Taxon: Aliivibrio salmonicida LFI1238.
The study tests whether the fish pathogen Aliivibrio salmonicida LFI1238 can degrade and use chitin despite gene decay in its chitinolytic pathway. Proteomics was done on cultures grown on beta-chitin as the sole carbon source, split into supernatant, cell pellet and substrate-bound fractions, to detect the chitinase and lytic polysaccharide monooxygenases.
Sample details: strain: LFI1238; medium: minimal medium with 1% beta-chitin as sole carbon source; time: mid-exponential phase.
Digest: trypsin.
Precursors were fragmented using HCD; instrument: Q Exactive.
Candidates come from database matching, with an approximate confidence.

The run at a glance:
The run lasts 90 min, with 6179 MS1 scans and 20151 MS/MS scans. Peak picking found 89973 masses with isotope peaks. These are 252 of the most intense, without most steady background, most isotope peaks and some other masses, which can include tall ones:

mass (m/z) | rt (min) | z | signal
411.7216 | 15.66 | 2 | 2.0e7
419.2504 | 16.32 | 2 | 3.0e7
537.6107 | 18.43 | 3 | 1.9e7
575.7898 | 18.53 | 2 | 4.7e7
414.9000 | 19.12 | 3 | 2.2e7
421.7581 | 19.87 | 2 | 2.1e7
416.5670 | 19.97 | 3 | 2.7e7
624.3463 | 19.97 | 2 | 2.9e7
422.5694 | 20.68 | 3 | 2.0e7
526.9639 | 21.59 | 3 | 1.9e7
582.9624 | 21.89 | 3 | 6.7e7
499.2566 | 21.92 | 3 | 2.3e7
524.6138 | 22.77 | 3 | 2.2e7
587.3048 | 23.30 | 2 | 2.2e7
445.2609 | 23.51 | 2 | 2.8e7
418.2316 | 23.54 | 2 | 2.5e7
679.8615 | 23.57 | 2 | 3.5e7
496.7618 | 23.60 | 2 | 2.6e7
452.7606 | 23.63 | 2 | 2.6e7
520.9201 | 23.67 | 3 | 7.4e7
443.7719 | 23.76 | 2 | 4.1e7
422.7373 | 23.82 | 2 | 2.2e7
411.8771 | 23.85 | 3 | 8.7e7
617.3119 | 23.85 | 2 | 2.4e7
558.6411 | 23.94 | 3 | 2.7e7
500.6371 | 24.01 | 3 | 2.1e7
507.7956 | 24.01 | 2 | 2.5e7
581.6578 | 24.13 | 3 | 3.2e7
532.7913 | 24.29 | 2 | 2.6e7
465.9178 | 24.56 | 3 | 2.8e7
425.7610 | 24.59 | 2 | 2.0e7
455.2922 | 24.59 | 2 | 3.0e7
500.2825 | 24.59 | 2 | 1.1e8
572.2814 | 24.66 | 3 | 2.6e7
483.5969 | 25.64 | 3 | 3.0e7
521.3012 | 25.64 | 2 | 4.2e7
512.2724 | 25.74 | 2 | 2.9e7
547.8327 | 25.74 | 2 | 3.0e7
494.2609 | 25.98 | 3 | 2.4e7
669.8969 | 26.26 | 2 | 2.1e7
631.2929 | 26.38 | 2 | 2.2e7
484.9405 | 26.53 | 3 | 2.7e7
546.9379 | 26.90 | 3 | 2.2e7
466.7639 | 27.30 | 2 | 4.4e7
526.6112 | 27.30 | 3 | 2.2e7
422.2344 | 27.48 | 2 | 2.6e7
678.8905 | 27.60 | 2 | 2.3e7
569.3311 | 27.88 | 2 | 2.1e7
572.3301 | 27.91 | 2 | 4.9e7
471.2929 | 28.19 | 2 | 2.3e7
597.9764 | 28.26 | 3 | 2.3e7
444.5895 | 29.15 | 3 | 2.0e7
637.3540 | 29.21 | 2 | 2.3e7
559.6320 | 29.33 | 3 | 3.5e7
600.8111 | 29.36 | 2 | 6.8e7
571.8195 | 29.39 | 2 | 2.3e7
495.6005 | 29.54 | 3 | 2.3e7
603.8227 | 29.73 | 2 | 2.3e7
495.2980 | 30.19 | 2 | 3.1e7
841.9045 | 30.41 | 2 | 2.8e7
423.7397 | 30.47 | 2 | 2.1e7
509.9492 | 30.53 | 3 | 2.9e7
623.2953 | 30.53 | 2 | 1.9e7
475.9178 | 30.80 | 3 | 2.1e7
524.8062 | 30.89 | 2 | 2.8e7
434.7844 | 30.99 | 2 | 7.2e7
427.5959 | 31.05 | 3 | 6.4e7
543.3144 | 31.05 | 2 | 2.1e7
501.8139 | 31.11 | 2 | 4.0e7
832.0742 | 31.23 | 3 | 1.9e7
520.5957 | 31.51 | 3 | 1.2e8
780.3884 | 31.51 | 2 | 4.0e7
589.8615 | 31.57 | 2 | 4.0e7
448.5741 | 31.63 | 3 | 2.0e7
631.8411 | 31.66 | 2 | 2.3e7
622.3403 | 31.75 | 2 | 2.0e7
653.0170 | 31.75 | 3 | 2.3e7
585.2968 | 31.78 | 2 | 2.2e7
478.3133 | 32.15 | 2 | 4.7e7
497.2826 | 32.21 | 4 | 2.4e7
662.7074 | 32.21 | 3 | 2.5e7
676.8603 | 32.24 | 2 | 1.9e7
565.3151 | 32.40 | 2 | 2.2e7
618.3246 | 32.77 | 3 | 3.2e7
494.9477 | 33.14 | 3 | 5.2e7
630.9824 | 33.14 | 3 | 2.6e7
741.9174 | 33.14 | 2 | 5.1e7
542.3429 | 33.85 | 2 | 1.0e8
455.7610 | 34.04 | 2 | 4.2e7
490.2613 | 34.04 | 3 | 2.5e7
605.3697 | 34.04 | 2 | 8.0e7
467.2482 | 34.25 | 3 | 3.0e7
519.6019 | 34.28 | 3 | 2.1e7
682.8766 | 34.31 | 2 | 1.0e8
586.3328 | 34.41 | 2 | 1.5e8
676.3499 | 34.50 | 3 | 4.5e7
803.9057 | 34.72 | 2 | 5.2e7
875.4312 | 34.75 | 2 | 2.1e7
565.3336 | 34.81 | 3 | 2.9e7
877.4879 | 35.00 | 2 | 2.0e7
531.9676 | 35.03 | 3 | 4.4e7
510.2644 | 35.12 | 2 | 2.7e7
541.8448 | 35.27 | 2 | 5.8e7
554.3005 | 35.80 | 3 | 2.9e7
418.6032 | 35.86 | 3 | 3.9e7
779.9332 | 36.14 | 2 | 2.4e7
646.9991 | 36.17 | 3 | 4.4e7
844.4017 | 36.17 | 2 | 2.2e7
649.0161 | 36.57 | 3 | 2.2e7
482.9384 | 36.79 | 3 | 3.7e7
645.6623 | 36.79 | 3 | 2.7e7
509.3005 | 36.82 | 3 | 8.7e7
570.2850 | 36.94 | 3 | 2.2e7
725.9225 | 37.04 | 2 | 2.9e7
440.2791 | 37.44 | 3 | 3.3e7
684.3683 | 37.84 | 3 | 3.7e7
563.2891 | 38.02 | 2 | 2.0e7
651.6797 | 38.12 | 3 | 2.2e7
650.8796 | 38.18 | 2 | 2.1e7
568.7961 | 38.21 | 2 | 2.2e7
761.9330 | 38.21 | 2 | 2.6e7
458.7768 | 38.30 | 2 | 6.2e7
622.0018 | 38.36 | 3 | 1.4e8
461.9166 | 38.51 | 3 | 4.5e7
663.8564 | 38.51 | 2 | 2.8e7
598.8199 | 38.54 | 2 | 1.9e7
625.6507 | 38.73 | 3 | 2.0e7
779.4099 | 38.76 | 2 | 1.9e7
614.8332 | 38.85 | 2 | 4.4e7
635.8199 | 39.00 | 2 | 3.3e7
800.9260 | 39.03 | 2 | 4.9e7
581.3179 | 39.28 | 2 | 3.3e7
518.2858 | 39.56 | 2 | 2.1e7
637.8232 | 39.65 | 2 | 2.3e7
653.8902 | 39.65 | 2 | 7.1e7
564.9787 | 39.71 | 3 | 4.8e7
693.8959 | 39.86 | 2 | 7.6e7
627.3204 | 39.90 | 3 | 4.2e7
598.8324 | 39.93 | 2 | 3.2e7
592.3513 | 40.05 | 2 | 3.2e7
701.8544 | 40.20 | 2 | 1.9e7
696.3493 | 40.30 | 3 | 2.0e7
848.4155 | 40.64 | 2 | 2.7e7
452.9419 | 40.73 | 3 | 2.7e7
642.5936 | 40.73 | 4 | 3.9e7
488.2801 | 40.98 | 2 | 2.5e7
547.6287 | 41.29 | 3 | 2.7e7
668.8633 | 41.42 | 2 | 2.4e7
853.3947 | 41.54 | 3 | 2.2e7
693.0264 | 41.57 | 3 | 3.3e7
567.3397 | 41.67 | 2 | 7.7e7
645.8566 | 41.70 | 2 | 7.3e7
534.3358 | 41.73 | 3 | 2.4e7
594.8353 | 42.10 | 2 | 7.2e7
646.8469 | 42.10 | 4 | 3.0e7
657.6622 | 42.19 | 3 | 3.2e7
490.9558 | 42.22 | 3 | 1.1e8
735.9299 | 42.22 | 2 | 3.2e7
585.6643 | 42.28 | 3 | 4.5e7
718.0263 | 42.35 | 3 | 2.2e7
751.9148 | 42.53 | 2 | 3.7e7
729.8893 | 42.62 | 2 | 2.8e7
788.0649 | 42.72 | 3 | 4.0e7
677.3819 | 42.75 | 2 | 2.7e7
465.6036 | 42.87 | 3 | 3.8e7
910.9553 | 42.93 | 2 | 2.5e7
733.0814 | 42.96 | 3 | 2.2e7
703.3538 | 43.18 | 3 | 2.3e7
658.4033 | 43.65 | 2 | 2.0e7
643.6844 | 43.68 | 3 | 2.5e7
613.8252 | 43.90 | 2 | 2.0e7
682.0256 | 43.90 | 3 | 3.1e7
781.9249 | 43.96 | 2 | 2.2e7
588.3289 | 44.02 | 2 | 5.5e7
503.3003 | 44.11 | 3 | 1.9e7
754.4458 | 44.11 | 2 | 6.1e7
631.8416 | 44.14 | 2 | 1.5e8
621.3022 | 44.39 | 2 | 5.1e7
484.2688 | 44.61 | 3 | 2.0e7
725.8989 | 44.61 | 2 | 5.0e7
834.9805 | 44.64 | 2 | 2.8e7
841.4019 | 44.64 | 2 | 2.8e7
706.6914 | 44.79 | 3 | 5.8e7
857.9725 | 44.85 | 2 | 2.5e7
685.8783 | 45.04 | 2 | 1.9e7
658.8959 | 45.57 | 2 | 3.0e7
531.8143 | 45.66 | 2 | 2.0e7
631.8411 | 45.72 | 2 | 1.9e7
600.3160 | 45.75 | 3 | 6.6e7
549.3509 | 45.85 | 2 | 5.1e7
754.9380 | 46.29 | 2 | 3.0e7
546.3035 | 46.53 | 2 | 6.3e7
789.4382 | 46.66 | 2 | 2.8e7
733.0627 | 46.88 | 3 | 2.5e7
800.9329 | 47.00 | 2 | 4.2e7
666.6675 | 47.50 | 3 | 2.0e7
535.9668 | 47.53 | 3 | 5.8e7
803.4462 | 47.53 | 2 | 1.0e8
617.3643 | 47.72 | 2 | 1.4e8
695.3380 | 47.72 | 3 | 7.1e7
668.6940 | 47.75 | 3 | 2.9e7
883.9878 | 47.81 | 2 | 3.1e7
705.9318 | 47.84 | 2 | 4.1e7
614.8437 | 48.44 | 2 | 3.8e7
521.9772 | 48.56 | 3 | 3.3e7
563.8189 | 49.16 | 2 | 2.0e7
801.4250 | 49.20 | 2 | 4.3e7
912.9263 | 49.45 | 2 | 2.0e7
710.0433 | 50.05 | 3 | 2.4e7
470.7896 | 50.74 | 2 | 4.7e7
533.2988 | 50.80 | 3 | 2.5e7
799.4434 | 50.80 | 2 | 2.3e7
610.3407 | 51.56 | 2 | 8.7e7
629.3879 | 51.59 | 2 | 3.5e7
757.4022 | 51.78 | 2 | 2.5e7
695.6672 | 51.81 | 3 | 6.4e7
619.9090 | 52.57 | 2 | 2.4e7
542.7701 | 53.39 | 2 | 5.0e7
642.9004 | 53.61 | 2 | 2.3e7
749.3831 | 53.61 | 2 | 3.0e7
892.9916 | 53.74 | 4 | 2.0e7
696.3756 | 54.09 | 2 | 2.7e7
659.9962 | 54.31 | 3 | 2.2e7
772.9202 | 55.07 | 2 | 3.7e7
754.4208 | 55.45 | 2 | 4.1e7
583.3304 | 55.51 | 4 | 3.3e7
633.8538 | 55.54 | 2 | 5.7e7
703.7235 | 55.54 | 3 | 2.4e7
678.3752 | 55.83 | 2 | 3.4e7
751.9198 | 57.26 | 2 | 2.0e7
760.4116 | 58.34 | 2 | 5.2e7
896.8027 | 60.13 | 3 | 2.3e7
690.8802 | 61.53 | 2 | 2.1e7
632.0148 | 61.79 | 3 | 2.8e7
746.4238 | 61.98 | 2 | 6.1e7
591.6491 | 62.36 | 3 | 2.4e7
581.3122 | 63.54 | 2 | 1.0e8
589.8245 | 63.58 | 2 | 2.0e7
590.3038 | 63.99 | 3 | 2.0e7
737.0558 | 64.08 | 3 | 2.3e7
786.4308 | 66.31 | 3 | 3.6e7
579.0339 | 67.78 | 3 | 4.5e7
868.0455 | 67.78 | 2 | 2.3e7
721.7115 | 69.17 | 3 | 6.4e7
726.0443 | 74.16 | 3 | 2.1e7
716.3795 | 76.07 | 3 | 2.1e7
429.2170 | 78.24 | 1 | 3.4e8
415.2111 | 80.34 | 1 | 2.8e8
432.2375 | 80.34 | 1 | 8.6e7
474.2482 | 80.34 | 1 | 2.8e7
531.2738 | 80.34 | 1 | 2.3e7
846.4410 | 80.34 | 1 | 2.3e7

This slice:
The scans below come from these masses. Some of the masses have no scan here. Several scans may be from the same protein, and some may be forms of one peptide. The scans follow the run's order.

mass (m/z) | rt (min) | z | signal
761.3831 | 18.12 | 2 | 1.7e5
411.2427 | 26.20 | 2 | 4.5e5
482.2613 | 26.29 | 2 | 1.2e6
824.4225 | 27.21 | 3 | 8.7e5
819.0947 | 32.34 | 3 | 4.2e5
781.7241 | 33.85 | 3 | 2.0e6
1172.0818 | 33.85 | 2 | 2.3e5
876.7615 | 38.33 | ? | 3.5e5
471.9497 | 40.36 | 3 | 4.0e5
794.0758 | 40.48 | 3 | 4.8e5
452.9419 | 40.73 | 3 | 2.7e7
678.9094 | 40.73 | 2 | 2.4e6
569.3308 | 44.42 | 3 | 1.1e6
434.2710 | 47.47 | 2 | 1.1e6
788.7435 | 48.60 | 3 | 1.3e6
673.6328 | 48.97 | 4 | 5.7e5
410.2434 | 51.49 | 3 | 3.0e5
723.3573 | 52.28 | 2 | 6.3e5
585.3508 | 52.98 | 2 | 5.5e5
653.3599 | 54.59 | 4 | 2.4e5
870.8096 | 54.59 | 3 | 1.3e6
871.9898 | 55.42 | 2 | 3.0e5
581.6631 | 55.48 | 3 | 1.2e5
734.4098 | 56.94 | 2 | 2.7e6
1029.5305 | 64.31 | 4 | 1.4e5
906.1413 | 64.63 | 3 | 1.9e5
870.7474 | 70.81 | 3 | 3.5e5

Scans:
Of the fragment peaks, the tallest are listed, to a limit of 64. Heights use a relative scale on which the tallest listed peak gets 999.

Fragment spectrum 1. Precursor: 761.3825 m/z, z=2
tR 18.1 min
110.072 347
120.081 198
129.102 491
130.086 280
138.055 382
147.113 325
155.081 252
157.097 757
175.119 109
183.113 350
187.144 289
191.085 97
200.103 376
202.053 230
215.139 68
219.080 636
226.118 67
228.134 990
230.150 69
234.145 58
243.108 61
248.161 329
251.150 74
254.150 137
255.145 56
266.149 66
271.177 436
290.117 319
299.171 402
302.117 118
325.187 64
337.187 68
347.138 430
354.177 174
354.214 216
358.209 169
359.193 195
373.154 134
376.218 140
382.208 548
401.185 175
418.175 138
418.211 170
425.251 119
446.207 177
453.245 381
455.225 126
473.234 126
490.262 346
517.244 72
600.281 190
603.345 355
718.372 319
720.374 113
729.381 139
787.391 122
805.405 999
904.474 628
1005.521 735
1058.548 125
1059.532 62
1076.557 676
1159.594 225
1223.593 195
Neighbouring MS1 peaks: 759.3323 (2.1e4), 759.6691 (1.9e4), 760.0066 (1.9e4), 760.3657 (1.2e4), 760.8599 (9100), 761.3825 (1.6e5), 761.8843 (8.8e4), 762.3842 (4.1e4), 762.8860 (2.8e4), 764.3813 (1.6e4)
Fragment ions: y1 +K 147.113, y2 +T 248.161, y3 +Q 376.218, y4 +N 490.262, y5 +L 603.345, y6 +D 718.372, y7 +S 805.405, y8 +V 904.474, y9 +T 1005.521, y10 +A 1076.557, y11 +M[Oxidation] 1223.593, b2 +VG 157.097, b3 +A 228.134, b4 +A 299.171, b5 +M[Oxidation] 446.207, b6 +A 517.244, y1-NH3 130.086, y2-H2O 230.150, y3-H2O 358.209, y3-NH3 359.193, y4-NH3 473.234, y7-H2O 787.391, y10-H2O 1058.548, y10-NH3 1059.532, y11-CH4SO 1159.594, b5-CH4SO 382.208, b6-CH4SO 453.245, b7-H2O 600.281, a2 129.102, a4 271.177, a5 418.211, parent-CH4SO++ 729.381, internal-AM[Oxidation]-CO 191.085, internal-GAA 200.103, internal-AM[Oxidation] 219.080, internal-NQ 243.108, internal-AAM[Oxidation] 290.117, internal-GAAM[Oxidation] 347.138
Assignment: VGAAM[Oxidation]ATVSDLNQTK
Estimated confidence: 99%

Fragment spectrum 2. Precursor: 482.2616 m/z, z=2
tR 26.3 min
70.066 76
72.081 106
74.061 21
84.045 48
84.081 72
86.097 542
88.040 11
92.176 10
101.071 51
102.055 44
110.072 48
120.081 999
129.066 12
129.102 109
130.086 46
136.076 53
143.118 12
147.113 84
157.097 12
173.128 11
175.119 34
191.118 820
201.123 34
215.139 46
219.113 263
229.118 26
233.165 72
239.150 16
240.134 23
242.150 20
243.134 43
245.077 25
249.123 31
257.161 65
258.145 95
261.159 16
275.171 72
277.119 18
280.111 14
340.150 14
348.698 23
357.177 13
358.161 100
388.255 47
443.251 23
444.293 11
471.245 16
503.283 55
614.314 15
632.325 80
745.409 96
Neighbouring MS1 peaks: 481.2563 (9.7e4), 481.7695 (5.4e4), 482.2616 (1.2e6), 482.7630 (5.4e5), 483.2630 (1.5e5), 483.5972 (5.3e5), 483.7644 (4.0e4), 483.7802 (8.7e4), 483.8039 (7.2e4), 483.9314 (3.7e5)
Fragment ions: y1 +K 147.113, y2 +Q 275.171, y3 +I 388.255, y4 +D 503.283, y5 +E 632.325, y6 +L 745.409, b2 +AF 219.113, y1-H2O 129.102, y1-NH3 130.086, y2-H2O 257.161, y2-NH3 258.145, y5-H2O 614.314, a2 191.118, internal-DI-CO 201.123, internal-LE-CO 215.139, internal-DI 229.118, internal-FL-CO 233.165, internal-IQ 242.150, internal-LE 243.134, internal-ED 245.077, internal-FL 261.159, internal-LED-H2O 340.150, internal-DIQ 357.177, internal-LED 358.161, internal-LEDI 471.245, imm(E-H2O) 84.045, imm(K-NH3) 84.081, imm(L/I) 86.097, imm(D) 88.040, imm(Q) 101.071, imm(E) 102.055, imm(F) 120.081
Assignment: AFLEDIQK
Estimated confidence: 99%

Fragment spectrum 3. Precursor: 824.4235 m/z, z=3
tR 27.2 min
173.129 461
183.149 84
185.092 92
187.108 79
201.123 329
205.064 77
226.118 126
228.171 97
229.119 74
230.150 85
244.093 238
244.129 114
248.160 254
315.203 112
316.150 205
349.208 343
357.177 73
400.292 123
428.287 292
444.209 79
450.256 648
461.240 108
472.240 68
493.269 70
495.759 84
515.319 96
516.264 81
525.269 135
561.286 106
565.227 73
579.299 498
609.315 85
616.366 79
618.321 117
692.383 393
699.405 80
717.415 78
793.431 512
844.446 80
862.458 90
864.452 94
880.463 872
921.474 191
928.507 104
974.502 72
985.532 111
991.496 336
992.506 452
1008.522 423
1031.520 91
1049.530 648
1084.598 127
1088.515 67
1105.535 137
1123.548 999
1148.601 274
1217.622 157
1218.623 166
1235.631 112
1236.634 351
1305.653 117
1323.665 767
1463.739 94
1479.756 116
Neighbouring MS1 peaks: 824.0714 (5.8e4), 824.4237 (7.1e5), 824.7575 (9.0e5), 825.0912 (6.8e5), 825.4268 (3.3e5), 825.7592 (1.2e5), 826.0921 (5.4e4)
Fragment ions: y2 +TK 248.160, y3 +T 349.208, y4 +T 450.256, y5 +E 579.299, y6 +L 692.383, y7 +T 793.431, y8 +S 880.463, y9 +Q 1008.522, y10 +D 1123.548, y11 +L 1236.634, y12 +S 1323.665, y14 +GV 1479.756, b2 +KV 228.171, b3 +S 315.203, b4 +I 428.287, b5 +S 515.319, b6 +T 616.366, b7 +T 717.415, b8 +M[Oxidation] 864.452, b9 +G 921.474, b9++ 461.240, b10 +A 992.506, b11 +G 1049.530, b11++ 525.269, b12 +V 1148.601, b13 +S 1235.631, b13++ 618.321, b15 +LD 1463.739, y2-H2O 230.150, y5-H2O 561.286, y8-H2O 862.458, y9-NH3 991.496, y9-H2O++ 495.759, y10-H2O 1105.535, y12-H2O 1305.653, b7-H2O 699.405, b10-CH4SO 928.507, b10-H2O 974.502, b11-CH4SO 985.532, b11-H2O 1031.520, b11-H2O++ 516.264, b12-CH4SO 1084.598, b13-H2O 1217.622, b13-H2O++ 609.315, a4 400.292, internal-SI-CO 173.129, internal-VS 187.108, internal-SI 201.123, internal-M[Oxidation]G 205.064, internal-GVS-H2O 226.118, internal-LD 229.119, internal-DQ 244.093, internal-GVS 244.129, internal-SLD 316.150, internal-LDQ 357.177, internal-SLDQ 444.209, b13-H2O iso1 1218.623
Assignment: KVSISTTM[Oxidation]GAGVSLDQSTLETTTK
Estimated confidence: 99%

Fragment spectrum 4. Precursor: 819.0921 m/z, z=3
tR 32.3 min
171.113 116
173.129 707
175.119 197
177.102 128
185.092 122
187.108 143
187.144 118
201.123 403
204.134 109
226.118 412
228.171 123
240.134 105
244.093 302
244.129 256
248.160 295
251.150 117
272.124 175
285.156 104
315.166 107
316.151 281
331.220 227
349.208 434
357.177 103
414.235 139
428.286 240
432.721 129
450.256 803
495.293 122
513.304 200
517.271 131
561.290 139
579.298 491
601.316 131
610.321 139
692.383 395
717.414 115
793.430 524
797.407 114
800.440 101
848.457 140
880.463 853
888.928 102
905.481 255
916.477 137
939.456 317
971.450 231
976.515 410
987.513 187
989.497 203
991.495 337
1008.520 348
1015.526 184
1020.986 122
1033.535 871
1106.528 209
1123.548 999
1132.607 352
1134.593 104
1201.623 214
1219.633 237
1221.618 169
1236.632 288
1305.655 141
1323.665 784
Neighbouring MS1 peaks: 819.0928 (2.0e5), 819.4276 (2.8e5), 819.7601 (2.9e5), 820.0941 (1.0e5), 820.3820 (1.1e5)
Against scan 3, the neutral mass is about 15.99 Da lighter. Shared peaks include that scan's y5, y6, y7, y8, y9, y10, y11 and y12. Moved by the same mass, divided by the ion's charge: scan 3's b8 to 848.457, b9 to 905.481, b10 to 976.515, b11 to 1033.535, b11++ to 517.271.
Fragment ions: y2 +TK 248.160, y3 +T 349.208, y4 +T 450.256, y5 +E 579.298, y6 +L 692.383, y7 +T 793.430, y8 +S 880.463, y9 +Q 1008.520, y10 +D 1123.548, y11 +L 1236.632, y12 +S 1323.665, b2 +KV 228.171, b4 +SI 428.286, b7 +STT 717.414, b8 +M 848.457, b9 +G 905.481, b10 +A 976.515, b11 +G 1033.535, b11++ 517.271, b12 +V 1132.607, b13 +S 1219.633, b13++ 610.321, y5-H2O 561.290, y9-NH3 991.495, y10-NH3 1106.528, y12-H2O 1305.655, b11-H2O 1015.526, b13-H2O 1201.623, b13-H2O++ 601.316, internal-SI-CO 173.129, internal-VS 187.108, internal-SI 201.123, internal-GVS-H2O 226.118, internal-DQ 244.093, internal-GVS 244.129, internal-GAGV 285.156, internal-AGVS 315.166, internal-SLD 316.151, internal-LDQ 357.177
Assignment: KVSISTTMGAGVSLDQSTLETTTK
Estimated confidence: 99%

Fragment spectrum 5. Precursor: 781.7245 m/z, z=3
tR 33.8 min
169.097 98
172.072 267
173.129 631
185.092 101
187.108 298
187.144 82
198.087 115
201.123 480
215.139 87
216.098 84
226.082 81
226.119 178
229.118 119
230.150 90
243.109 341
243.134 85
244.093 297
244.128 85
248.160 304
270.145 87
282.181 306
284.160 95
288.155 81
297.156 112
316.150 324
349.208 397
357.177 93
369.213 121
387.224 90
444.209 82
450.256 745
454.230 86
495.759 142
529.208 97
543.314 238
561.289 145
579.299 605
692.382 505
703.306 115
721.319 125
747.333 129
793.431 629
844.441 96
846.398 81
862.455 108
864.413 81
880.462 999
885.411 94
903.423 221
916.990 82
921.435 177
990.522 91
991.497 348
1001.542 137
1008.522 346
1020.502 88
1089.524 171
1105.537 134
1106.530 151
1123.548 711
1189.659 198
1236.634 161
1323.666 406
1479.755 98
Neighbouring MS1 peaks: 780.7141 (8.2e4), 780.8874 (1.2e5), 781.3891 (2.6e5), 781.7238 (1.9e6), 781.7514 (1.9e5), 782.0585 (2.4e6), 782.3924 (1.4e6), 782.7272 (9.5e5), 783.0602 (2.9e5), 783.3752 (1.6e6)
Compared with scan 3, this peptide measures about 128.10 Da lighter. The peaks in common include scan 3's y6, y7, y8, y9, y10, y11, y12 and y14. Shifted by that mass: scan 3's b3 to 187.108 (b2 here), b5 to 387.224 (b4 here), b10 to 864.413 (b9 here), b11 to 921.435 (b10 here), b12 to 1020.502 (b11 here).
Fragment ions: y2 +TK 248.160, y3 +T 349.208, y4 +T 450.256, y5 +E 579.299, y6 +L 692.382, y7 +T 793.431, y8 +S 880.462, y9 +Q 1008.522, y10 +D 1123.548, y11 +L 1236.634, y12 +S 1323.666, y14 +GV 1479.755, b2 +VS 187.108, b4 +IS 387.224, b9 864.413, b10 +G 921.435, b11 +V 1020.502, y2-H2O 230.150, y5-H2O 561.289, y8-H2O 862.455, y9-NH3 991.497, y9-H2O++ 495.759, y10-H2O 1105.537, y10-NH3 1106.530, b2-H2O 169.097, b3-H2O 282.181, b4-H2O 369.213, b9-H2O 846.398, b10-H2O 903.423, b12-H2O 1089.524, internal-SI-CO 173.129, internal-TL-CO 187.144, internal-QS-H2O 198.087, internal-SI 201.123, internal-TL 215.139, internal-QS 216.098, internal-GVS-H2O 226.119, internal-LD 229.118, internal-LE 243.134, internal-DQ 244.093, internal-GVS 244.128, internal-SIS-H2O 270.145, internal-SIS 288.155, internal-SLD 316.150, internal-LDQ 357.177, internal-SLDQ 444.209
Assignment: VSISTTM[Oxidation]GAGVSLDQSTLETTTK
Estimated confidence: 99%

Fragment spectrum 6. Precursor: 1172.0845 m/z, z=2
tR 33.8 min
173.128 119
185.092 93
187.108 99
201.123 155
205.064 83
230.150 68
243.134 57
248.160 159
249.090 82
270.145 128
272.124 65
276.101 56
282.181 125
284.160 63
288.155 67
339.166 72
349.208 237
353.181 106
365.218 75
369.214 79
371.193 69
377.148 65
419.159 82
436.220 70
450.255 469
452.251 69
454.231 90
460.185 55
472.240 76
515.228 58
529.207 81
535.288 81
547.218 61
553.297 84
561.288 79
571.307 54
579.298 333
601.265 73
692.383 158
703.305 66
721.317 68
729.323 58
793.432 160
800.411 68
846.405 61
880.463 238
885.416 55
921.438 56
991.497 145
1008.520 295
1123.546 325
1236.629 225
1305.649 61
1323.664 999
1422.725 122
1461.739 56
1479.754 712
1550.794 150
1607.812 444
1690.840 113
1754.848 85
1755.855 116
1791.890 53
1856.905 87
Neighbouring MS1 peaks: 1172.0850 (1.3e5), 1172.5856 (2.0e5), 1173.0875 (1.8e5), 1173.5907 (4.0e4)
The same neutral mass as scan 5, at another charge and at about the same time. The peaks in common include that scan's y6, y7, y8, y9, y10, y11, y12 and y14.
Fragment ions: y2 +TK 248.160, y3 +T 349.208, y4 +T 450.255, y5 +E 579.298, y6 +L 692.383, y7 +T 793.432, y8 +S 880.463, y9 +Q 1008.520, y10 +D 1123.546, y11 +L 1236.629, y12 +S 1323.664, y13 +V 1422.725, y14 +G 1479.754, y15 +A 1550.794, y16 +G 1607.812, y17 +M[Oxidation] 1754.848, b2 +VS 187.108, b10 921.438, y2-H2O 230.150, y5-H2O 561.288, y9-NH3 991.497, y12-H2O 1305.649, y14-H2O 1461.739, y17-CH4SO 1690.840, y18-CH4SO 1791.890, b3-H2O 282.181, b4-H2O 369.214, b6-H2O 571.307, b9-CH4SO 800.411, b9-H2O 846.405, internal-SI-CO 173.128, internal-SI 201.123, internal-M[Oxidation]G 205.064, internal-LE 243.134, internal-TM[Oxidation] 249.090, internal-SIS-H2O 270.145, internal-M[Oxidation]GA 276.101, internal-SIS 288.155, internal-TM[Oxidation]GA 377.148, y17 iso1 1755.855
Assignment: VSISTTM[Oxidation]GAGVSLDQSTLETTTK
Estimated confidence: 99%

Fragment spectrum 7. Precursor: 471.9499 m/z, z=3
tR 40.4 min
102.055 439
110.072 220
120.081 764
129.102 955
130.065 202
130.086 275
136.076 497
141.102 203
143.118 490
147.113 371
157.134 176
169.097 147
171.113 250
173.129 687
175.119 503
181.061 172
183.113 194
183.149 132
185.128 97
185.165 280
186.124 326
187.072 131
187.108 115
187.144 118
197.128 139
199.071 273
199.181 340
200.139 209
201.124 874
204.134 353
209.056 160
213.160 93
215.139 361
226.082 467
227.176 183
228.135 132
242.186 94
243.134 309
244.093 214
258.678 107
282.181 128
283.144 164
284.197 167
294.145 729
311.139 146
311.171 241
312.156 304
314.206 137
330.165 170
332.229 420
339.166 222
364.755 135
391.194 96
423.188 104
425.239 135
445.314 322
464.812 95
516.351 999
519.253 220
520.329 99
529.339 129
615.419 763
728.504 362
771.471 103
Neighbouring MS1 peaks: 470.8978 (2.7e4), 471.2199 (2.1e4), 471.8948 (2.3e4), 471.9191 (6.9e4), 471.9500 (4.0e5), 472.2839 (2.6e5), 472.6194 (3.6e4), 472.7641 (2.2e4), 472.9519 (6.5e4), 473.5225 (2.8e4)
Fragment ions: y1 +K 147.113, y2 +K[Carbamidomethyl] 332.229, y3 +L 445.314, y4 +A 516.351, y4++ 258.678, y5 +V 615.419, y6 +L 728.504, y6++ 364.755, y8++ +SL 464.812, y9++ +E 529.339, b2 +EN 244.093, y1-H2O 129.102, y1-NH3 130.086, y9-H2O++ 520.329, b2-H2O 226.082, b3-H2O 339.166, a1 102.055, internal-LVA 284.197, internal-LES-H2O 312.156, internal-SLL 314.206, internal-LES 330.165
Assignment: ENLESLLVALK[Carbamidomethyl]K
Estimated confidence: 70%
Alternatives: something unlisted (30%)

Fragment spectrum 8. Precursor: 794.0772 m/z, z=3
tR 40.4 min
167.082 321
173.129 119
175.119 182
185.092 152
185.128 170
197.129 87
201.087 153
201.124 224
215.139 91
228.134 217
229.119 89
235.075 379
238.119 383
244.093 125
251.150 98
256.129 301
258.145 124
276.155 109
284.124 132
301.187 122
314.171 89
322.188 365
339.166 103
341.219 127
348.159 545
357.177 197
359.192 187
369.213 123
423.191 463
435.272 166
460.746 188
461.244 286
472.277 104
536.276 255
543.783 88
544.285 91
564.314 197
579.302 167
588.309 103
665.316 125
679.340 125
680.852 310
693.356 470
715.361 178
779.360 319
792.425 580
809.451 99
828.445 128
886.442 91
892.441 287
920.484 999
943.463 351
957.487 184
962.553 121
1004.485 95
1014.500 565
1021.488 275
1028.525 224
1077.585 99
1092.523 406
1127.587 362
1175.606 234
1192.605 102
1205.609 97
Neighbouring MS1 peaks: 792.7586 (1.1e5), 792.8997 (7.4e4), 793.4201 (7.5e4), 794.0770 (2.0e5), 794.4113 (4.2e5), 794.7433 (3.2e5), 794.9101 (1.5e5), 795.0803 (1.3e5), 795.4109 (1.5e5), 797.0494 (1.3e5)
Fragment ions: y2 +EK 276.155, y3 +M[Oxidation] 423.191, y4 +I 536.276, y5 +E 665.316, y6 +N 779.360, y7 +L 892.441, y8 +E 1021.488, y9 +A 1092.523, y10 +L 1205.609, b2 +IA 185.128, b3 +H 322.188, b4 +L 435.272, b5 +E 564.314, b6 +E 693.356, b7 +V 792.425, b8 +Q 920.484, b8++ 460.746, b11 +PSA 1175.606, b11++ 588.309, y2-H2O 258.145, y3-CH4SO 359.192, y4-CH4SO 472.277, y6-CH4SO 715.361, y7-CH4SO 828.445, y8-CH4SO 957.487, y9-CH4SO 1028.525, b10-H2O++ 543.783, b11-H2O++ 579.302, internal-PS-H2O 167.082, internal-PS 185.092, internal-AE 201.087, internal-EV-CO 201.124, internal-VQ 228.134, internal-EV 229.119, internal-PSA-H2O 238.119, internal-NE 244.093, internal-HL 251.150, internal-PSA 256.129, internal-LAE 314.171, internal-EVQ-H2O 339.166, internal-EVQ 357.177, internal-PSAL 369.213, b10-H2O++ iso1 544.285
Assignment: IAHLEEVQPSALAELNEIM[Oxidation]EK
Estimated confidence: 99%

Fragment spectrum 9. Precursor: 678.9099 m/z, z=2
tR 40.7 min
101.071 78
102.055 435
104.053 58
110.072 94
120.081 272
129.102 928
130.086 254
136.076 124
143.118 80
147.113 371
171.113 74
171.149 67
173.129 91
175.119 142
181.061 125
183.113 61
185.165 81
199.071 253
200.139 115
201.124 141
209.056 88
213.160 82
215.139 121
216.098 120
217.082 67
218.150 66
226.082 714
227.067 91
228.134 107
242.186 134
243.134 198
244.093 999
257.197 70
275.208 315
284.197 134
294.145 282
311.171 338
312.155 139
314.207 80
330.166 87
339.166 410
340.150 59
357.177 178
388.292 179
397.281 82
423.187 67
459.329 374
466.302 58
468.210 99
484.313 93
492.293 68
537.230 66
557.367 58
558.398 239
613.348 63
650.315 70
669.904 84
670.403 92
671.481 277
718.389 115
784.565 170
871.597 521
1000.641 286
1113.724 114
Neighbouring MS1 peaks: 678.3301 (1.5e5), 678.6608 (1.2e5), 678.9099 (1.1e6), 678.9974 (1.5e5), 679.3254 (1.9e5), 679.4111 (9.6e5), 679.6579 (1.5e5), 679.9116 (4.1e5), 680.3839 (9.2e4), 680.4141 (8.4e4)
Fragment ions: y1 +K 147.113, y2 +K 275.208, y3 +L 388.292, y4 +A 459.329, y5 +V 558.398, y6 +L 671.481, y7 +L 784.565, y8 +S 871.597, y9 +E 1000.641, y10 +L 1113.724, y10++ 557.367, b2 +EN 244.093, b3 +L 357.177, y1-H2O 129.102, y1-NH3 130.086, y2-H2O 257.197, b2-H2O 226.082, b2-NH3 227.067, b3-H2O 339.166, b3-NH3 340.150, b4-H2O 468.210, a1 102.055, a2 216.098, parent-H2O++ 669.904, internal-VA-CO 143.118, internal-VA 171.113, internal-SL-CO 173.129, internal-SL-H2O 183.113, internal-LV-CO 185.165, internal-ES-H2O 199.071, internal-NL-CO 200.139, internal-SL 201.124, internal-LV 213.160, internal-LE-CO 215.139, internal-ES 217.082, internal-NL 228.134, internal-LK 242.186, internal-LE 243.134, internal-LVA 284.197, internal-LES-H2O 312.155, internal-SLL 314.207, internal-LES 330.166, internal-LLVA 397.281, parent-H2O++ iso1 670.403
Assignment: ENLESLLVALKK
Estimated confidence: 99%

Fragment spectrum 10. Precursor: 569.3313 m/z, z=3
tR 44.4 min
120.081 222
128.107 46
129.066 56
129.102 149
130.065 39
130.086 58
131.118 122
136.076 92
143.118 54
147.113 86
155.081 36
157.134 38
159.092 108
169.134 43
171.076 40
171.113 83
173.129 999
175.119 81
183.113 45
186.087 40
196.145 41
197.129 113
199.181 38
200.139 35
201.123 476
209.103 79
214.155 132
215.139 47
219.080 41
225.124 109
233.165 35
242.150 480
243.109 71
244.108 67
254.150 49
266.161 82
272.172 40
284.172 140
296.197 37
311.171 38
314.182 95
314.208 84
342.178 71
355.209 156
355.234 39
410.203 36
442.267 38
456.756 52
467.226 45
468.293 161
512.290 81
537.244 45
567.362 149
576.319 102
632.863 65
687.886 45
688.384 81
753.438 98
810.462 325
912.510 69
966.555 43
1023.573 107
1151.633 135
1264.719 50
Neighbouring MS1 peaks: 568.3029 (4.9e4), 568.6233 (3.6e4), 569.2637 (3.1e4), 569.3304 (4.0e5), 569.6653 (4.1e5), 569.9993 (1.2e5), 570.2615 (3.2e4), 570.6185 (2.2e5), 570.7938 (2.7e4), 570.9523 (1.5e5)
Fragment ions: y1 +K 147.113, y2 +H 284.172, y3 +A 355.209, y4 +I 468.293, y5 +V 567.362, y6 +W 753.438, y7 +G 810.462, y9 +GV 966.555, y10 +G 1023.573, y10++ 512.290, y12 +GA 1151.633, y12++ 576.319, y13 +I 1264.719, y13++ 632.863, b2 +SI 201.123, b3 +L 314.208, b4 +Q 442.267, y1-H2O 129.102, y1-NH3 130.086, y2-H2O 266.161, y14-NH3++ 688.384, b2-H2O 183.113, b3-H2O 296.197, a2 173.129, internal-GA 129.066, internal-IG-CO 143.118, internal-IG 171.113, internal-GAG 186.087, internal-AH 209.103, internal-LQ-CO 214.155, internal-LQ 242.150, internal-GAGG 243.109, internal-GW 244.108, internal-ILQ 355.234, imm(W) 159.092
Assignment: SILQIGAGGVGWVIAHK
Estimated confidence: 99%

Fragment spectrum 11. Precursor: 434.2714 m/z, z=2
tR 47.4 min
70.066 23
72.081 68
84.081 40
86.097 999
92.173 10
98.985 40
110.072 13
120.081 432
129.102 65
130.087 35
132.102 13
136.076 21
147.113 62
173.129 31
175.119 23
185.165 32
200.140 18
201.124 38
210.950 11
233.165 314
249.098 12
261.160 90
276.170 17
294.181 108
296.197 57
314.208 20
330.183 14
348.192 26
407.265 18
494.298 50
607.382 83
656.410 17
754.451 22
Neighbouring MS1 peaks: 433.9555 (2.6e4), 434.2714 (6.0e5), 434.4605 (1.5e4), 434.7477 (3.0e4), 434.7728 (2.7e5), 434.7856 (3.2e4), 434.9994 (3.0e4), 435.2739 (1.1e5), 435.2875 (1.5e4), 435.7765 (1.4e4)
Fragment ions: y1 +K 147.113, y2 +F 294.181, y3 +L 407.265, y4 +S 494.298, y5 +L 607.382, y6 +F 754.451, b2 +LF 261.160, y1-H2O 129.102, y1-NH3 130.087, y2-H2O 276.170, a2 233.165, internal-LS-CO 173.129, internal-LS 201.124, internal-LSL-H2O 296.197, internal-LSL 314.208, internal-FLS-H2O 330.183, internal-FLS 348.192, imm(K-NH3) 84.081, imm(L/I) 86.097, imm(F) 120.081
Assignment: LFLSLFK
Estimated confidence: 99%

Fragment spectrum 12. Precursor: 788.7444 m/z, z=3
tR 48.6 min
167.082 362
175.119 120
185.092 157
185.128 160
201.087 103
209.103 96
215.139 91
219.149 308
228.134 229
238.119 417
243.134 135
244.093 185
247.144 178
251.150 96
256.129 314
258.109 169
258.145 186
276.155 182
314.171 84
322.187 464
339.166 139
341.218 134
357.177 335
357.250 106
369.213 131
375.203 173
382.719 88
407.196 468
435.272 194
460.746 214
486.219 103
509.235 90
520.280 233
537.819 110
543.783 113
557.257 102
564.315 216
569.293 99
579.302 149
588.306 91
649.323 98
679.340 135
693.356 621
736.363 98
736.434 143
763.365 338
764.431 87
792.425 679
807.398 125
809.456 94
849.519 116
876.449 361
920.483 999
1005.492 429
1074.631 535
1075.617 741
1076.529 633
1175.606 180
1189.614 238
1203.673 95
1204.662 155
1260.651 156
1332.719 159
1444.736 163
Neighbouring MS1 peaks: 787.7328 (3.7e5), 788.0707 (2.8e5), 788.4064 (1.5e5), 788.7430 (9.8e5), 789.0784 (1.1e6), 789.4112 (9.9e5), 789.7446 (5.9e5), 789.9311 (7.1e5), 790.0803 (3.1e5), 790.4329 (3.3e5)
Compared with scan 8, this peptide measures about 16.00 Da lighter. Shared peaks include that scan's b5, b6, b7, b8, b8++, b11, b11++ and y2. Moved by the same mass: that scan's y3 to 407.196, y4 to 520.280, y5 to 649.323, y6 to 763.365, y7 to 876.449.
Fragment ions: y2 +EK 276.155, y3 +M 407.196, y4 +I 520.280, y5 +E 649.323, y6 +N 763.365, y7 +L 876.449, y8 +E 1005.492, y9 +A 1076.529, y10 +L 1189.614, y11 +A 1260.651, y13 +PS 1444.736, b2 +IA 185.128, b3 +H 322.187, b4 +L 435.272, b5 +E 564.315, b6 +E 693.356, b7 +V 792.425, b8 +Q 920.483, b8++ 460.746, b11 +PSA 1175.606, b11++ 588.306, y2-H2O 258.145, b10-H2O++ 543.783, b11-H2O++ 579.302, a7 764.431, internal-PS-H2O 167.082, internal-PS 185.092, internal-AE 201.087, internal-AH 209.103, internal-LE-CO 215.139, internal-VQ 228.134, internal-PSA-H2O 238.119, internal-LE 243.134, internal-NE 244.093, internal-HL 251.150, internal-PSA 256.129, internal-LAE 314.171, internal-EVQ-H2O 339.166, internal-EVQ 357.177, internal-PSAL 369.213, internal-EEVQ 486.219, internal-HLEE 509.235, internal-PSALAE 569.293
Assignment: IAHLEEVQPSALAELNEIMEK
Estimated confidence: 99%

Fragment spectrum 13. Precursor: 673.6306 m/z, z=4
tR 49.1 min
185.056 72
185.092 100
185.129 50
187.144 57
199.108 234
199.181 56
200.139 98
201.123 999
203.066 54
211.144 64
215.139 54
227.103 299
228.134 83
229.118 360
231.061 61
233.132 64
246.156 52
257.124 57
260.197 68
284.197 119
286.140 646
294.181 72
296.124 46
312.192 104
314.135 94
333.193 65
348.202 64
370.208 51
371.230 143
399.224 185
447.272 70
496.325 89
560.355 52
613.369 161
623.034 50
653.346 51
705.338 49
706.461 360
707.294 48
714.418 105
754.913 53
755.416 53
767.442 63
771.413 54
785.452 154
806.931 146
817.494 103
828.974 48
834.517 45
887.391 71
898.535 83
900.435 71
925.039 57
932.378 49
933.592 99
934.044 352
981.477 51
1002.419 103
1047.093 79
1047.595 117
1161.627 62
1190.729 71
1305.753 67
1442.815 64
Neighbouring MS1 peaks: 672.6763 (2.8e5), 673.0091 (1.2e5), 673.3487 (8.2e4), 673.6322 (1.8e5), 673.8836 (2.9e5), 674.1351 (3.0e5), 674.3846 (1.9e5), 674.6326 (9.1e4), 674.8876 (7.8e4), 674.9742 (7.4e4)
Fragment ions: y2 +LK 260.197, y4 +HV 496.325, y6 +PL 706.461, y7 +Q 834.517, y8 +V 933.592, y11 +GTV 1190.729, y12 +D 1305.753, y13 +H 1442.815, y15++ +TL 828.974, y17++ +PL 934.044, y17+++ 623.034, y19++ +PE 1047.093, b2 +DI 229.118, b3 +G 286.140, b4 +L 399.224, y7-NH3 817.494, y17-H2O++ 925.039, a2 201.123, a4 371.230, internal-SP 185.092, internal-LT-CO 187.144, internal-PE-CO 199.108, internal-VQ-CO 200.139, internal-PL 211.144, internal-LT 215.139, internal-PE 227.103, internal-VQ 228.134, internal-IGL 284.197, internal-PLT-H2O 294.181, internal-SPE-H2O 296.124, internal-PLT 312.192, internal-SPE 314.135, internal-PLH 348.202, internal-PLHV 447.272, internal-PLHVL 560.355, y19++ iso1 1047.595
Assignment: DIGLLSPEPLTLHDGTVVQPLHVLK
Estimated confidence: 99%
Looks chimeric with: KTIAAIEAGDKEAATAALAIATPLLDR (4+, m/z 674.38): y5 613.369, y6 714.418, y7 785.452, y8 898.535

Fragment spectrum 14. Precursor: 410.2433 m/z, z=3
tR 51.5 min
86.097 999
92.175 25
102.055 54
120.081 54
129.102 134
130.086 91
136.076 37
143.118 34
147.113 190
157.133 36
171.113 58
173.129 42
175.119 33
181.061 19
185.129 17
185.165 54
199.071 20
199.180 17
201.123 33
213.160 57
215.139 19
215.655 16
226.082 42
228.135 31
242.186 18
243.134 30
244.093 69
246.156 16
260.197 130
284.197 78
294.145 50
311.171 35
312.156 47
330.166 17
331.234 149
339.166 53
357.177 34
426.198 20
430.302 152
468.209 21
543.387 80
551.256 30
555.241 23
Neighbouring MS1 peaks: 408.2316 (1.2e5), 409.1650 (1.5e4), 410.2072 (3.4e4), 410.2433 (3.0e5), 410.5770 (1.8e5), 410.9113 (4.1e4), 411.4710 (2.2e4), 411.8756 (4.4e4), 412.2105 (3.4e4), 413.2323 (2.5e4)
Relative to scan 9, the neutral mass is about 128.10 Da lighter. The peaks in common include scan 9's b2, b3 and y1. Shifted by that mass: that scan's y3 to 260.197 (y2 here), y4 to 331.234 (y3 here), y5 to 430.302 (y4 here), y6 to 543.387 (y5 here).
Fragment ions: y1 +K 147.113, y2 +L 260.197, y3 +A 331.234, y4 +V 430.302, y4++ 215.655, y5 +L 543.387, b2 +EN 244.093, b3 +L 357.177, y1-H2O 129.102, y1-NH3 130.086, y2-H2O 242.186, b2-H2O 226.082, b3-H2O 339.166, b4-H2O 468.209, b5-H2O 555.241, a1 102.055, internal-VA-CO 143.118, internal-AL-CO 157.133, internal-VA 171.113, internal-SL-CO 173.129, internal-AL 185.129, internal-LV-CO 185.165, internal-SL 201.123, internal-LV 213.160, internal-LE-CO 215.139, internal-NL 228.135, internal-LE 243.134, internal-LVA 284.197, internal-LES-H2O 312.156, internal-LES 330.166, imm(L/I) 86.097
Assignment: ENLESLLVALK
Estimated confidence: 99%

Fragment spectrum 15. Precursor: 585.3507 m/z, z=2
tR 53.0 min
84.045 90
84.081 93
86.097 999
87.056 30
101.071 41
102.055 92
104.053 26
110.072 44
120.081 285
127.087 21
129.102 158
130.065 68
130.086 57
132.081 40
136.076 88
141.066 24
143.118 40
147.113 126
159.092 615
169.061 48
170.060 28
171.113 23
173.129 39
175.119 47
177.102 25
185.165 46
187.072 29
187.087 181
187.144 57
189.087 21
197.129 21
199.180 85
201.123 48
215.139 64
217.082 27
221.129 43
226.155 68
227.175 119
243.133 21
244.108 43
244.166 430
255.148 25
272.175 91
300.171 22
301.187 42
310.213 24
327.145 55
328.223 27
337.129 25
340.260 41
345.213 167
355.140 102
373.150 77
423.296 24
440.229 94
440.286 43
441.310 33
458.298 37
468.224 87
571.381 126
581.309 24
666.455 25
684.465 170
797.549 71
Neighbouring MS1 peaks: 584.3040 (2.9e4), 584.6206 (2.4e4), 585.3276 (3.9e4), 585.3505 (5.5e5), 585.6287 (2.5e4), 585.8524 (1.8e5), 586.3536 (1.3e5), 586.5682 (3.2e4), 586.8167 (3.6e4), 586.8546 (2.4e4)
Fragment ions: y1 +K 147.113, y2 +P 244.166, y3 +T 345.213, y4 +L 458.298, y5 +L 571.381, y6 +L 684.465, y7 +I 797.549, b2 +EG 187.072, b3 +W 373.150, y1-H2O 129.102, y1-NH3 130.086, y2-H2O 226.155, y4-H2O 440.286, y6-H2O 666.455, b2-H2O 169.061, b3-H2O 355.140, b4-H2O 468.224, b5-H2O 581.309, a1 102.055, internal-LT-CO 187.144, internal-LT-H2O 197.129, internal-IL-CO 199.180, internal-LT 215.139, internal-IL 227.175, internal-GW 244.108, internal-WI-CO 272.175, internal-WI 300.171, internal-LLT-H2O 310.213, internal-LLT 328.223, internal-ILL 340.260, internal-LLLT 441.310, imm(E-H2O) 84.045, imm(K-NH3) 84.081, imm(L/I) 86.097, imm(W) 159.092
Assignment: EGWILLLTPK
Estimated confidence: 99%

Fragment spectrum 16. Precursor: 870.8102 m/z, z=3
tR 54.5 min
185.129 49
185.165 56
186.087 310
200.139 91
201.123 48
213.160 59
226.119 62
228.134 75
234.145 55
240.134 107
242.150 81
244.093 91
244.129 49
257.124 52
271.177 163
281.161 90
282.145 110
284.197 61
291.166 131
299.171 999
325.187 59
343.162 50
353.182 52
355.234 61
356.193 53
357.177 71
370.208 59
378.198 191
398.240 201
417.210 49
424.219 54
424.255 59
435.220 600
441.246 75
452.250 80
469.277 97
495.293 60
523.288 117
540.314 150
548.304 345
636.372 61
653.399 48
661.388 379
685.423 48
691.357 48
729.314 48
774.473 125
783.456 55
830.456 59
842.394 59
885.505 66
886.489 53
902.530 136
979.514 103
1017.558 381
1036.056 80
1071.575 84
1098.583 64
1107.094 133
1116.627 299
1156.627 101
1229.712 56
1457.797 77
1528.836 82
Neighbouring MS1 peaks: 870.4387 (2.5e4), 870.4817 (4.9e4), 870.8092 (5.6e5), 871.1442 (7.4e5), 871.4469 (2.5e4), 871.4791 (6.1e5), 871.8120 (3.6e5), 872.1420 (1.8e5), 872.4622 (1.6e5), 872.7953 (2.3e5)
Fragment ions: y2 +SK 234.145, y3 +G 291.166, y4 +S 378.198, y5 +G 435.220, y6 +L 548.304, y7 +L 661.388, y8 +I 774.473, y9 +Q 902.530, y10 +D 1017.558, y11 +V 1116.627, y12 +L 1229.712, y14 +NN 1457.797, y15 +A 1528.836, y17++ +DK 886.489, y19++ +GE 979.514, y20++ +L 1036.056, y21++ +A 1071.575, y22++ +A 1107.094, y23++ +V 1156.627, b2 +NA 186.087, b3 +L 299.171, b4 +V 398.240, b5 +A 469.277, b6 +A 540.314, b7 +L 653.399, b14++ 691.357, y5-H2O 417.210, y9-NH3 885.505, y22-NH3++ 1098.583, b3-H2O 281.161, b3-NH3 282.145, b5-NH3 452.250, b6-NH3 523.288, b7-NH3 636.372, a3 271.177, internal-AL 185.129, internal-LV-CO 185.165, internal-KA 200.139, internal-LV 213.160, internal-NL 228.134, internal-QI 242.150, internal-DQ 244.093, internal-DK 244.129, internal-ALV 284.197, internal-VDQ 343.162, internal-QIL 355.234, internal-DQI 357.177, internal-NNLV 441.246
Assignment: NALVAALGEDKANNLVDQILLGSGSK
Estimated confidence: 99%

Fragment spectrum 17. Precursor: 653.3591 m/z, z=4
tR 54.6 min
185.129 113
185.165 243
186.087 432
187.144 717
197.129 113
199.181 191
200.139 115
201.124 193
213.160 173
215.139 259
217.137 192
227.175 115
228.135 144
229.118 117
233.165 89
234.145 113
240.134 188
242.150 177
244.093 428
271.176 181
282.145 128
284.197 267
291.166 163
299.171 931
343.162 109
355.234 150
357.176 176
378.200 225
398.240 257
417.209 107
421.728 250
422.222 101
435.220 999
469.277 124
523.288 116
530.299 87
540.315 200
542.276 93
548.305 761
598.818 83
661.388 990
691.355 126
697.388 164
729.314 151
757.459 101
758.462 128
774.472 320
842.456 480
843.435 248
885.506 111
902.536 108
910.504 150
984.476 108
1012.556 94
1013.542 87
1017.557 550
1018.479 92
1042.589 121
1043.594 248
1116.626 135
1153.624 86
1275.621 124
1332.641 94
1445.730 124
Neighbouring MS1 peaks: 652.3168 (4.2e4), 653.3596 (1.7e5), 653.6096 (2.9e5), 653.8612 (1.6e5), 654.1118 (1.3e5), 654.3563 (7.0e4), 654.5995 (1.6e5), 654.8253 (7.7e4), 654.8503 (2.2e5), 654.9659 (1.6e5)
The same neutral mass as scan 16, at another charge and at about the same time. Shared peaks include that scan's y4, y5, y6, y7, y8, y9, y10 and y11.
Fragment ions: y2 +SK 234.145, y3 +G 291.166, y4 +S 378.200, y5 +G 435.220, y6 +L 548.305, y7 +L 661.388, y8 +I 774.472, y9 +Q 902.536, y10 +D 1017.557, y11 +V 1116.626, b2 +NA 186.087, b3 +L 299.171, b4 +V 398.240, b5 +A 469.277, b6 +A 540.315, b12 1153.624, b14++ +NN 691.355, y5-H2O 417.209, y9-NH3 885.506, b3-NH3 282.145, b6-NH3 523.288, a3 271.176, internal-AL 185.129, internal-LV-CO 185.165, internal-IL-CO 199.181, internal-KA 200.139, internal-LV 213.160, internal-IL 227.175, internal-NL 228.135, internal-QI 242.150, internal-DQ 244.093, internal-ALV 284.197, internal-VDQ 343.162, internal-QIL 355.234, internal-DQI 357.176
Assignment: NALVAALGEDKANNLVDQILLGSGSK
Estimated confidence: 99%

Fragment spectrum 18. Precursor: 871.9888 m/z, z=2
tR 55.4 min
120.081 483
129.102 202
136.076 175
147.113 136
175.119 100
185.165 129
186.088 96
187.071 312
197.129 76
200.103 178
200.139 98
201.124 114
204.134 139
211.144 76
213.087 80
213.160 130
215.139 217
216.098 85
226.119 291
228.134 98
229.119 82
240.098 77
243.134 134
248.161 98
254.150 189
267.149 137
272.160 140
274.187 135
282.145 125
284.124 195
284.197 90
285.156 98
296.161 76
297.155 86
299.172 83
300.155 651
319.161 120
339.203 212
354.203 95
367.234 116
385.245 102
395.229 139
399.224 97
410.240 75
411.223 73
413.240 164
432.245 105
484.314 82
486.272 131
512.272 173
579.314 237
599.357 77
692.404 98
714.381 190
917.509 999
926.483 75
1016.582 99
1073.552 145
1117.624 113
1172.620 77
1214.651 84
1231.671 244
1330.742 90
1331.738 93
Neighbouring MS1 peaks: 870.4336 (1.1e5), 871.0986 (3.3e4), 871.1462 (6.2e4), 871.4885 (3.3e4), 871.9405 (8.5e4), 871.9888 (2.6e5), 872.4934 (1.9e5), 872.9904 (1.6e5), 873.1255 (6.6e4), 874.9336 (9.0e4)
Fragment ions: y1 +K 147.113, y2 +G 204.134, y3 +D 319.161, y4 +L 432.245, y5 +F 579.314, y6 +I 692.404, y8 +PQ 917.509, y9 +V 1016.582, y10 +T 1117.624, y11 +N 1231.671, y12 +V 1330.742, b2 +EG 187.071, b3 +I 300.155, b4 +L 413.240, y1-H2O 129.102, y11-NH3 1214.651, b3-H2O 282.145, b4-H2O 395.229, a3 272.160, a4 385.245, internal-LV-CO 185.165, internal-VP 197.129, internal-TV 201.124, internal-LV 213.160, internal-NT 216.098, internal-PQ 226.119, internal-LD 229.119, internal-GIL 284.197, internal-PQI 339.203, internal-PQIF 486.272, internal-PQIFL 599.357, internal-PQIFLD 714.381, imm(F) 120.081, y12 iso1 1331.738
Assignment: EGILVNTVPQIFLDGK
Estimated confidence: 99%

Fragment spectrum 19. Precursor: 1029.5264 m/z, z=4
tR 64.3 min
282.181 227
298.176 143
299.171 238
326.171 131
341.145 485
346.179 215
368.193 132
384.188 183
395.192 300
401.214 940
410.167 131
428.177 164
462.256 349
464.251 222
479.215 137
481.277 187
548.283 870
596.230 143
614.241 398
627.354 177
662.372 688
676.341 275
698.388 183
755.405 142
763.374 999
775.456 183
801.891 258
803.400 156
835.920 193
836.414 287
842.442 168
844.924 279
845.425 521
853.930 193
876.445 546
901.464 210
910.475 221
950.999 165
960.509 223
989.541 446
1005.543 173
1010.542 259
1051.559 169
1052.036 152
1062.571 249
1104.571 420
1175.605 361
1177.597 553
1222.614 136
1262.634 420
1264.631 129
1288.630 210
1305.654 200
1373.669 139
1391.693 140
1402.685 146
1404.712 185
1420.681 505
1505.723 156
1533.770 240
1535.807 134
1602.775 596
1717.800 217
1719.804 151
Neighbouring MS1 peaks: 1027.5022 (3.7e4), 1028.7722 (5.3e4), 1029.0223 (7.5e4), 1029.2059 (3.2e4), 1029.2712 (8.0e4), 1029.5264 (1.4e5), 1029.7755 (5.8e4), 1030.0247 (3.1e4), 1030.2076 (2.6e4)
Fragment ions: y3 +PER 401.214, y4 +F 548.283, y5 +Q 676.341, y6 +S 763.374, y8 +IL 989.541, y9 +D 1104.571, y10 +A 1175.605, y11 +S 1262.634, y13 +DQ 1505.723, y14 +P 1602.775, y14++ 801.891, y15 +D 1717.800, b3 +QVA 299.171, b14++ 803.400, b15++ +T 853.930, b16++ +I 910.475, y3-NH3 384.188, y12-NH3 1373.669, b4-H2O 368.193, b5-H2O 481.277, b15-H2O++ 844.924, b15-NH3++ 845.425, b16-H2O++ 901.464, b17-H2O++ 950.999, b19-NH3++ 1051.559, internal-LDP 326.171, internal-PDQ 341.145, internal-PDQS 428.177, internal-SYLD 479.215, internal-PDQSAD 614.241
Assignment: QVASIIM[Oxidation]NEHPQIQTIVLSYLDPDQSADILSQFPER as its M+3 isotope
Estimated confidence: 90%

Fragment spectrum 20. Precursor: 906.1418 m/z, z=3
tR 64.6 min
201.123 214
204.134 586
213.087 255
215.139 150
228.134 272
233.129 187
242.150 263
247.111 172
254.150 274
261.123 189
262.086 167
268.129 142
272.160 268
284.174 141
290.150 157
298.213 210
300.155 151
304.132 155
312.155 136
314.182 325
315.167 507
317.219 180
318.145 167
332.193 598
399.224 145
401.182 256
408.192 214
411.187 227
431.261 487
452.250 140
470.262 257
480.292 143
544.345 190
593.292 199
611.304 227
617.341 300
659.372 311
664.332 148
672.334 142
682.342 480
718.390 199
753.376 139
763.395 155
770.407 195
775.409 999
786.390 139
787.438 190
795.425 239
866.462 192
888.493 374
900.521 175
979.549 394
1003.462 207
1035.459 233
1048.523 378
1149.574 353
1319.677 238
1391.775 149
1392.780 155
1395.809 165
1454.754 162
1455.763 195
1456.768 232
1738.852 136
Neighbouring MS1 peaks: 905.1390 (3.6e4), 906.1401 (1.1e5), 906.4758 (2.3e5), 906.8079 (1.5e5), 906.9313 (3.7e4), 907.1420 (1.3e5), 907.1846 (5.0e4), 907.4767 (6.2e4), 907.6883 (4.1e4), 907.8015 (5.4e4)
Fragment ions: y2 +GK 204.134, y3 +Q 332.193, y4 +V 431.261, y5 +W 617.341, y6 +T 718.390, y7 +G 775.409, y8 +I 888.493, y9 +C[Carbamidomethyl] 1048.523, y10 +T 1149.574, y12 +GL 1319.677, b3 +ALL 298.213, b8 795.425, b10 +LA 979.549, b15 1454.754, y3-H2O 314.182, y3-NH3 315.167, internal-SLA-H2O 254.150, internal-SLA 272.160, internal-PGY 318.145, internal-PTSL 399.224, internal-PDPT 411.187, internal-PTSLA 470.262, internal-PDPTSL 611.304, b15 iso1 1455.763, b15 iso2 1456.768
Assignment: ALLPDPTSLAPGYTGLTC[Carbamidomethyl]IGTWVQGK
Estimated confidence: 99%

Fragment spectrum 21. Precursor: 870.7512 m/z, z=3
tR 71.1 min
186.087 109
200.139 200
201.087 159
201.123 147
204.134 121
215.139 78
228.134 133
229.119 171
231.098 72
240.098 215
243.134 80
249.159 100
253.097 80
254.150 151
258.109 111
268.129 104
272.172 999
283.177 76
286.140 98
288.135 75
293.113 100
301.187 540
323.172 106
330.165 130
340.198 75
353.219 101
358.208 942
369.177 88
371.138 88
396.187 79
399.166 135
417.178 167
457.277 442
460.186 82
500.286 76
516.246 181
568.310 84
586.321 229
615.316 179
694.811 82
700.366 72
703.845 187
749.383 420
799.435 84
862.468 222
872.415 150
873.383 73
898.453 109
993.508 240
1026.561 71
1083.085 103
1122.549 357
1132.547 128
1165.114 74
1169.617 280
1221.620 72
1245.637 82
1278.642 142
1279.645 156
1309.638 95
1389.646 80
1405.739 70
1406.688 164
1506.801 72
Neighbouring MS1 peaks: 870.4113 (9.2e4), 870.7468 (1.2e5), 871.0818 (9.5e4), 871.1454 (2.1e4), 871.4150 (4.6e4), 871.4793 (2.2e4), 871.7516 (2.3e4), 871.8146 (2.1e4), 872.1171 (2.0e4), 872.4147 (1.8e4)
Fragment ions: y2 +GK 204.134, y3 +P 301.187, y4 +G 358.208, y5 +V 457.277, y6 +E 586.321, y7 +Y 749.383, y8 +L 862.468, y9 +M 993.508, y10 +E 1122.549, y11 +V 1221.620, y12 +G 1278.642, y13 +Q 1406.688, b2 +WT 288.135, b3 +E 417.178, b4 +V 516.246, b5 +V 615.316, b7 +EQ 872.415, y3-H2O 283.177, y4-H2O 340.198, y6-H2O 568.310, b3-H2O 399.166, internal-QG 186.087, internal-AE 201.087, internal-EV-CO 201.123, internal-EV 229.119, internal-TE 231.098, internal-EQ-H2O 240.098, internal-VGP 254.150, internal-EQ 258.109, internal-GVE-H2O 268.129, internal-GVE 286.140, internal-YE 293.113, internal-TEV 330.165, internal-EQMA 460.186, y12 iso1 1279.645
Assignment: WTEVVEQMAEQGVEMLYEVGPGK as its M+1 isotope
Estimated confidence: 90%

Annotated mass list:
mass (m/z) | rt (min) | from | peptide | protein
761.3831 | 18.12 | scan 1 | VGAAM[Oxidation]ATVSDLNQTK | fliG
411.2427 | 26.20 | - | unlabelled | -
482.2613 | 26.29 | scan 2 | AFLEDIQK | fliG
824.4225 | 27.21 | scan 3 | KVSISTTM[Oxidation]GAGVSLDQSTLETTTK | rplA
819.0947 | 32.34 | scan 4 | KVSISTTMGAGVSLDQSTLETTTK | rplA
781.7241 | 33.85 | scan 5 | VSISTTM[Oxidation]GAGVSLDQSTLETTTK | rplA
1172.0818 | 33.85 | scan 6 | VSISTTM[Oxidation]GAGVSLDQSTLETTTK | rplA
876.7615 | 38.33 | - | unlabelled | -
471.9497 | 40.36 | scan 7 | ENLESLLVALK[Carbamidomethyl]K (uncertain) | rplA, if the peptide is right
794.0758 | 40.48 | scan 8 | IAHLEEVQPSALAELNEIM[Oxidation]EK | fliG
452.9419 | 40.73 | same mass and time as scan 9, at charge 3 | ENLESLLVALKK | rplA
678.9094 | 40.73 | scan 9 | ENLESLLVALKK | rplA
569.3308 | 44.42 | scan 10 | SILQIGAGGVGWVIAHK | Saccharopine dehydrogenase (B6EI83)
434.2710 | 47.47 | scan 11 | LFLSLFK | Outer membrane protein (B6EI42)
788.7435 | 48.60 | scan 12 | IAHLEEVQPSALAELNEIMEK | fliG
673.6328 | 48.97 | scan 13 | DIGLLSPEPLTLHDGTVVQPLHVLK | Saccharopine dehydrogenase (B6EI83)
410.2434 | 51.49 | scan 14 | ENLESLLVALK | rplA
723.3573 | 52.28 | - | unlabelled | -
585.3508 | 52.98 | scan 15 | EGWILLLTPK | Outer membrane protein (B6EI42)
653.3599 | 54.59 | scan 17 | NALVAALGEDKANNLVDQILLGSGSK | fliG
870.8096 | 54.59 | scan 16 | NALVAALGEDKANNLVDQILLGSGSK | fliG
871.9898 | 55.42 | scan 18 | EGILVNTVPQIFLDGK | Glutaredoxin-3 (Grx3) (B6EMJ5)
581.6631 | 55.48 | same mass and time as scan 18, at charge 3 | EGILVNTVPQIFLDGK | Glutaredoxin-3 (Grx3) (B6EMJ5)
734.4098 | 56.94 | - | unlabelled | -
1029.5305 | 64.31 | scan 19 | QVASIIM[Oxidation]NEHPQIQTIVLSYLDPDQSADILSQFPER as its M+3 isotope | fliG
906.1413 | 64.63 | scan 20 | ALLPDPTSLAPGYTGLTC[Carbamidomethyl]IGTWVQGK | Saccharopine dehydrogenase (B6EI83)
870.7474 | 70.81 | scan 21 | WTEVVEQMAEQGVEMLYEVGPGK as its M+1 isotope | fabD

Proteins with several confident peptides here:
- Scans 1, 2, 8, 12, 16, 17 and 19: 5 peptides of Flagellar motor switch protein FliG (fliG, B6EJD7). These scans cover residues 56-70, 77-84, 98-123, 135-170 and 179-199 of its 350 residues.
- Scans 3, 4, 5, 6, 9 and 14: 4 peptides of Large ribosomal subunit protein uL1 (rplA, B6ENR6). These scans cover residues 187-198 and 211-234 of its 234 residues. Scan 7 may belong here too.
- Scans 10, 13 and 20: 3 peptides of Saccharopine dehydrogenase (VSAL_I2137, B6EI83). These scans cover residues 2-18 and 273-323 of its 414 residues.
- Scans 11 and 15: 2 peptides of Outer membrane protein (VSAL_I2095, B6EI42). These scans cover residues 116-122 and 141-150 of its 206 residues.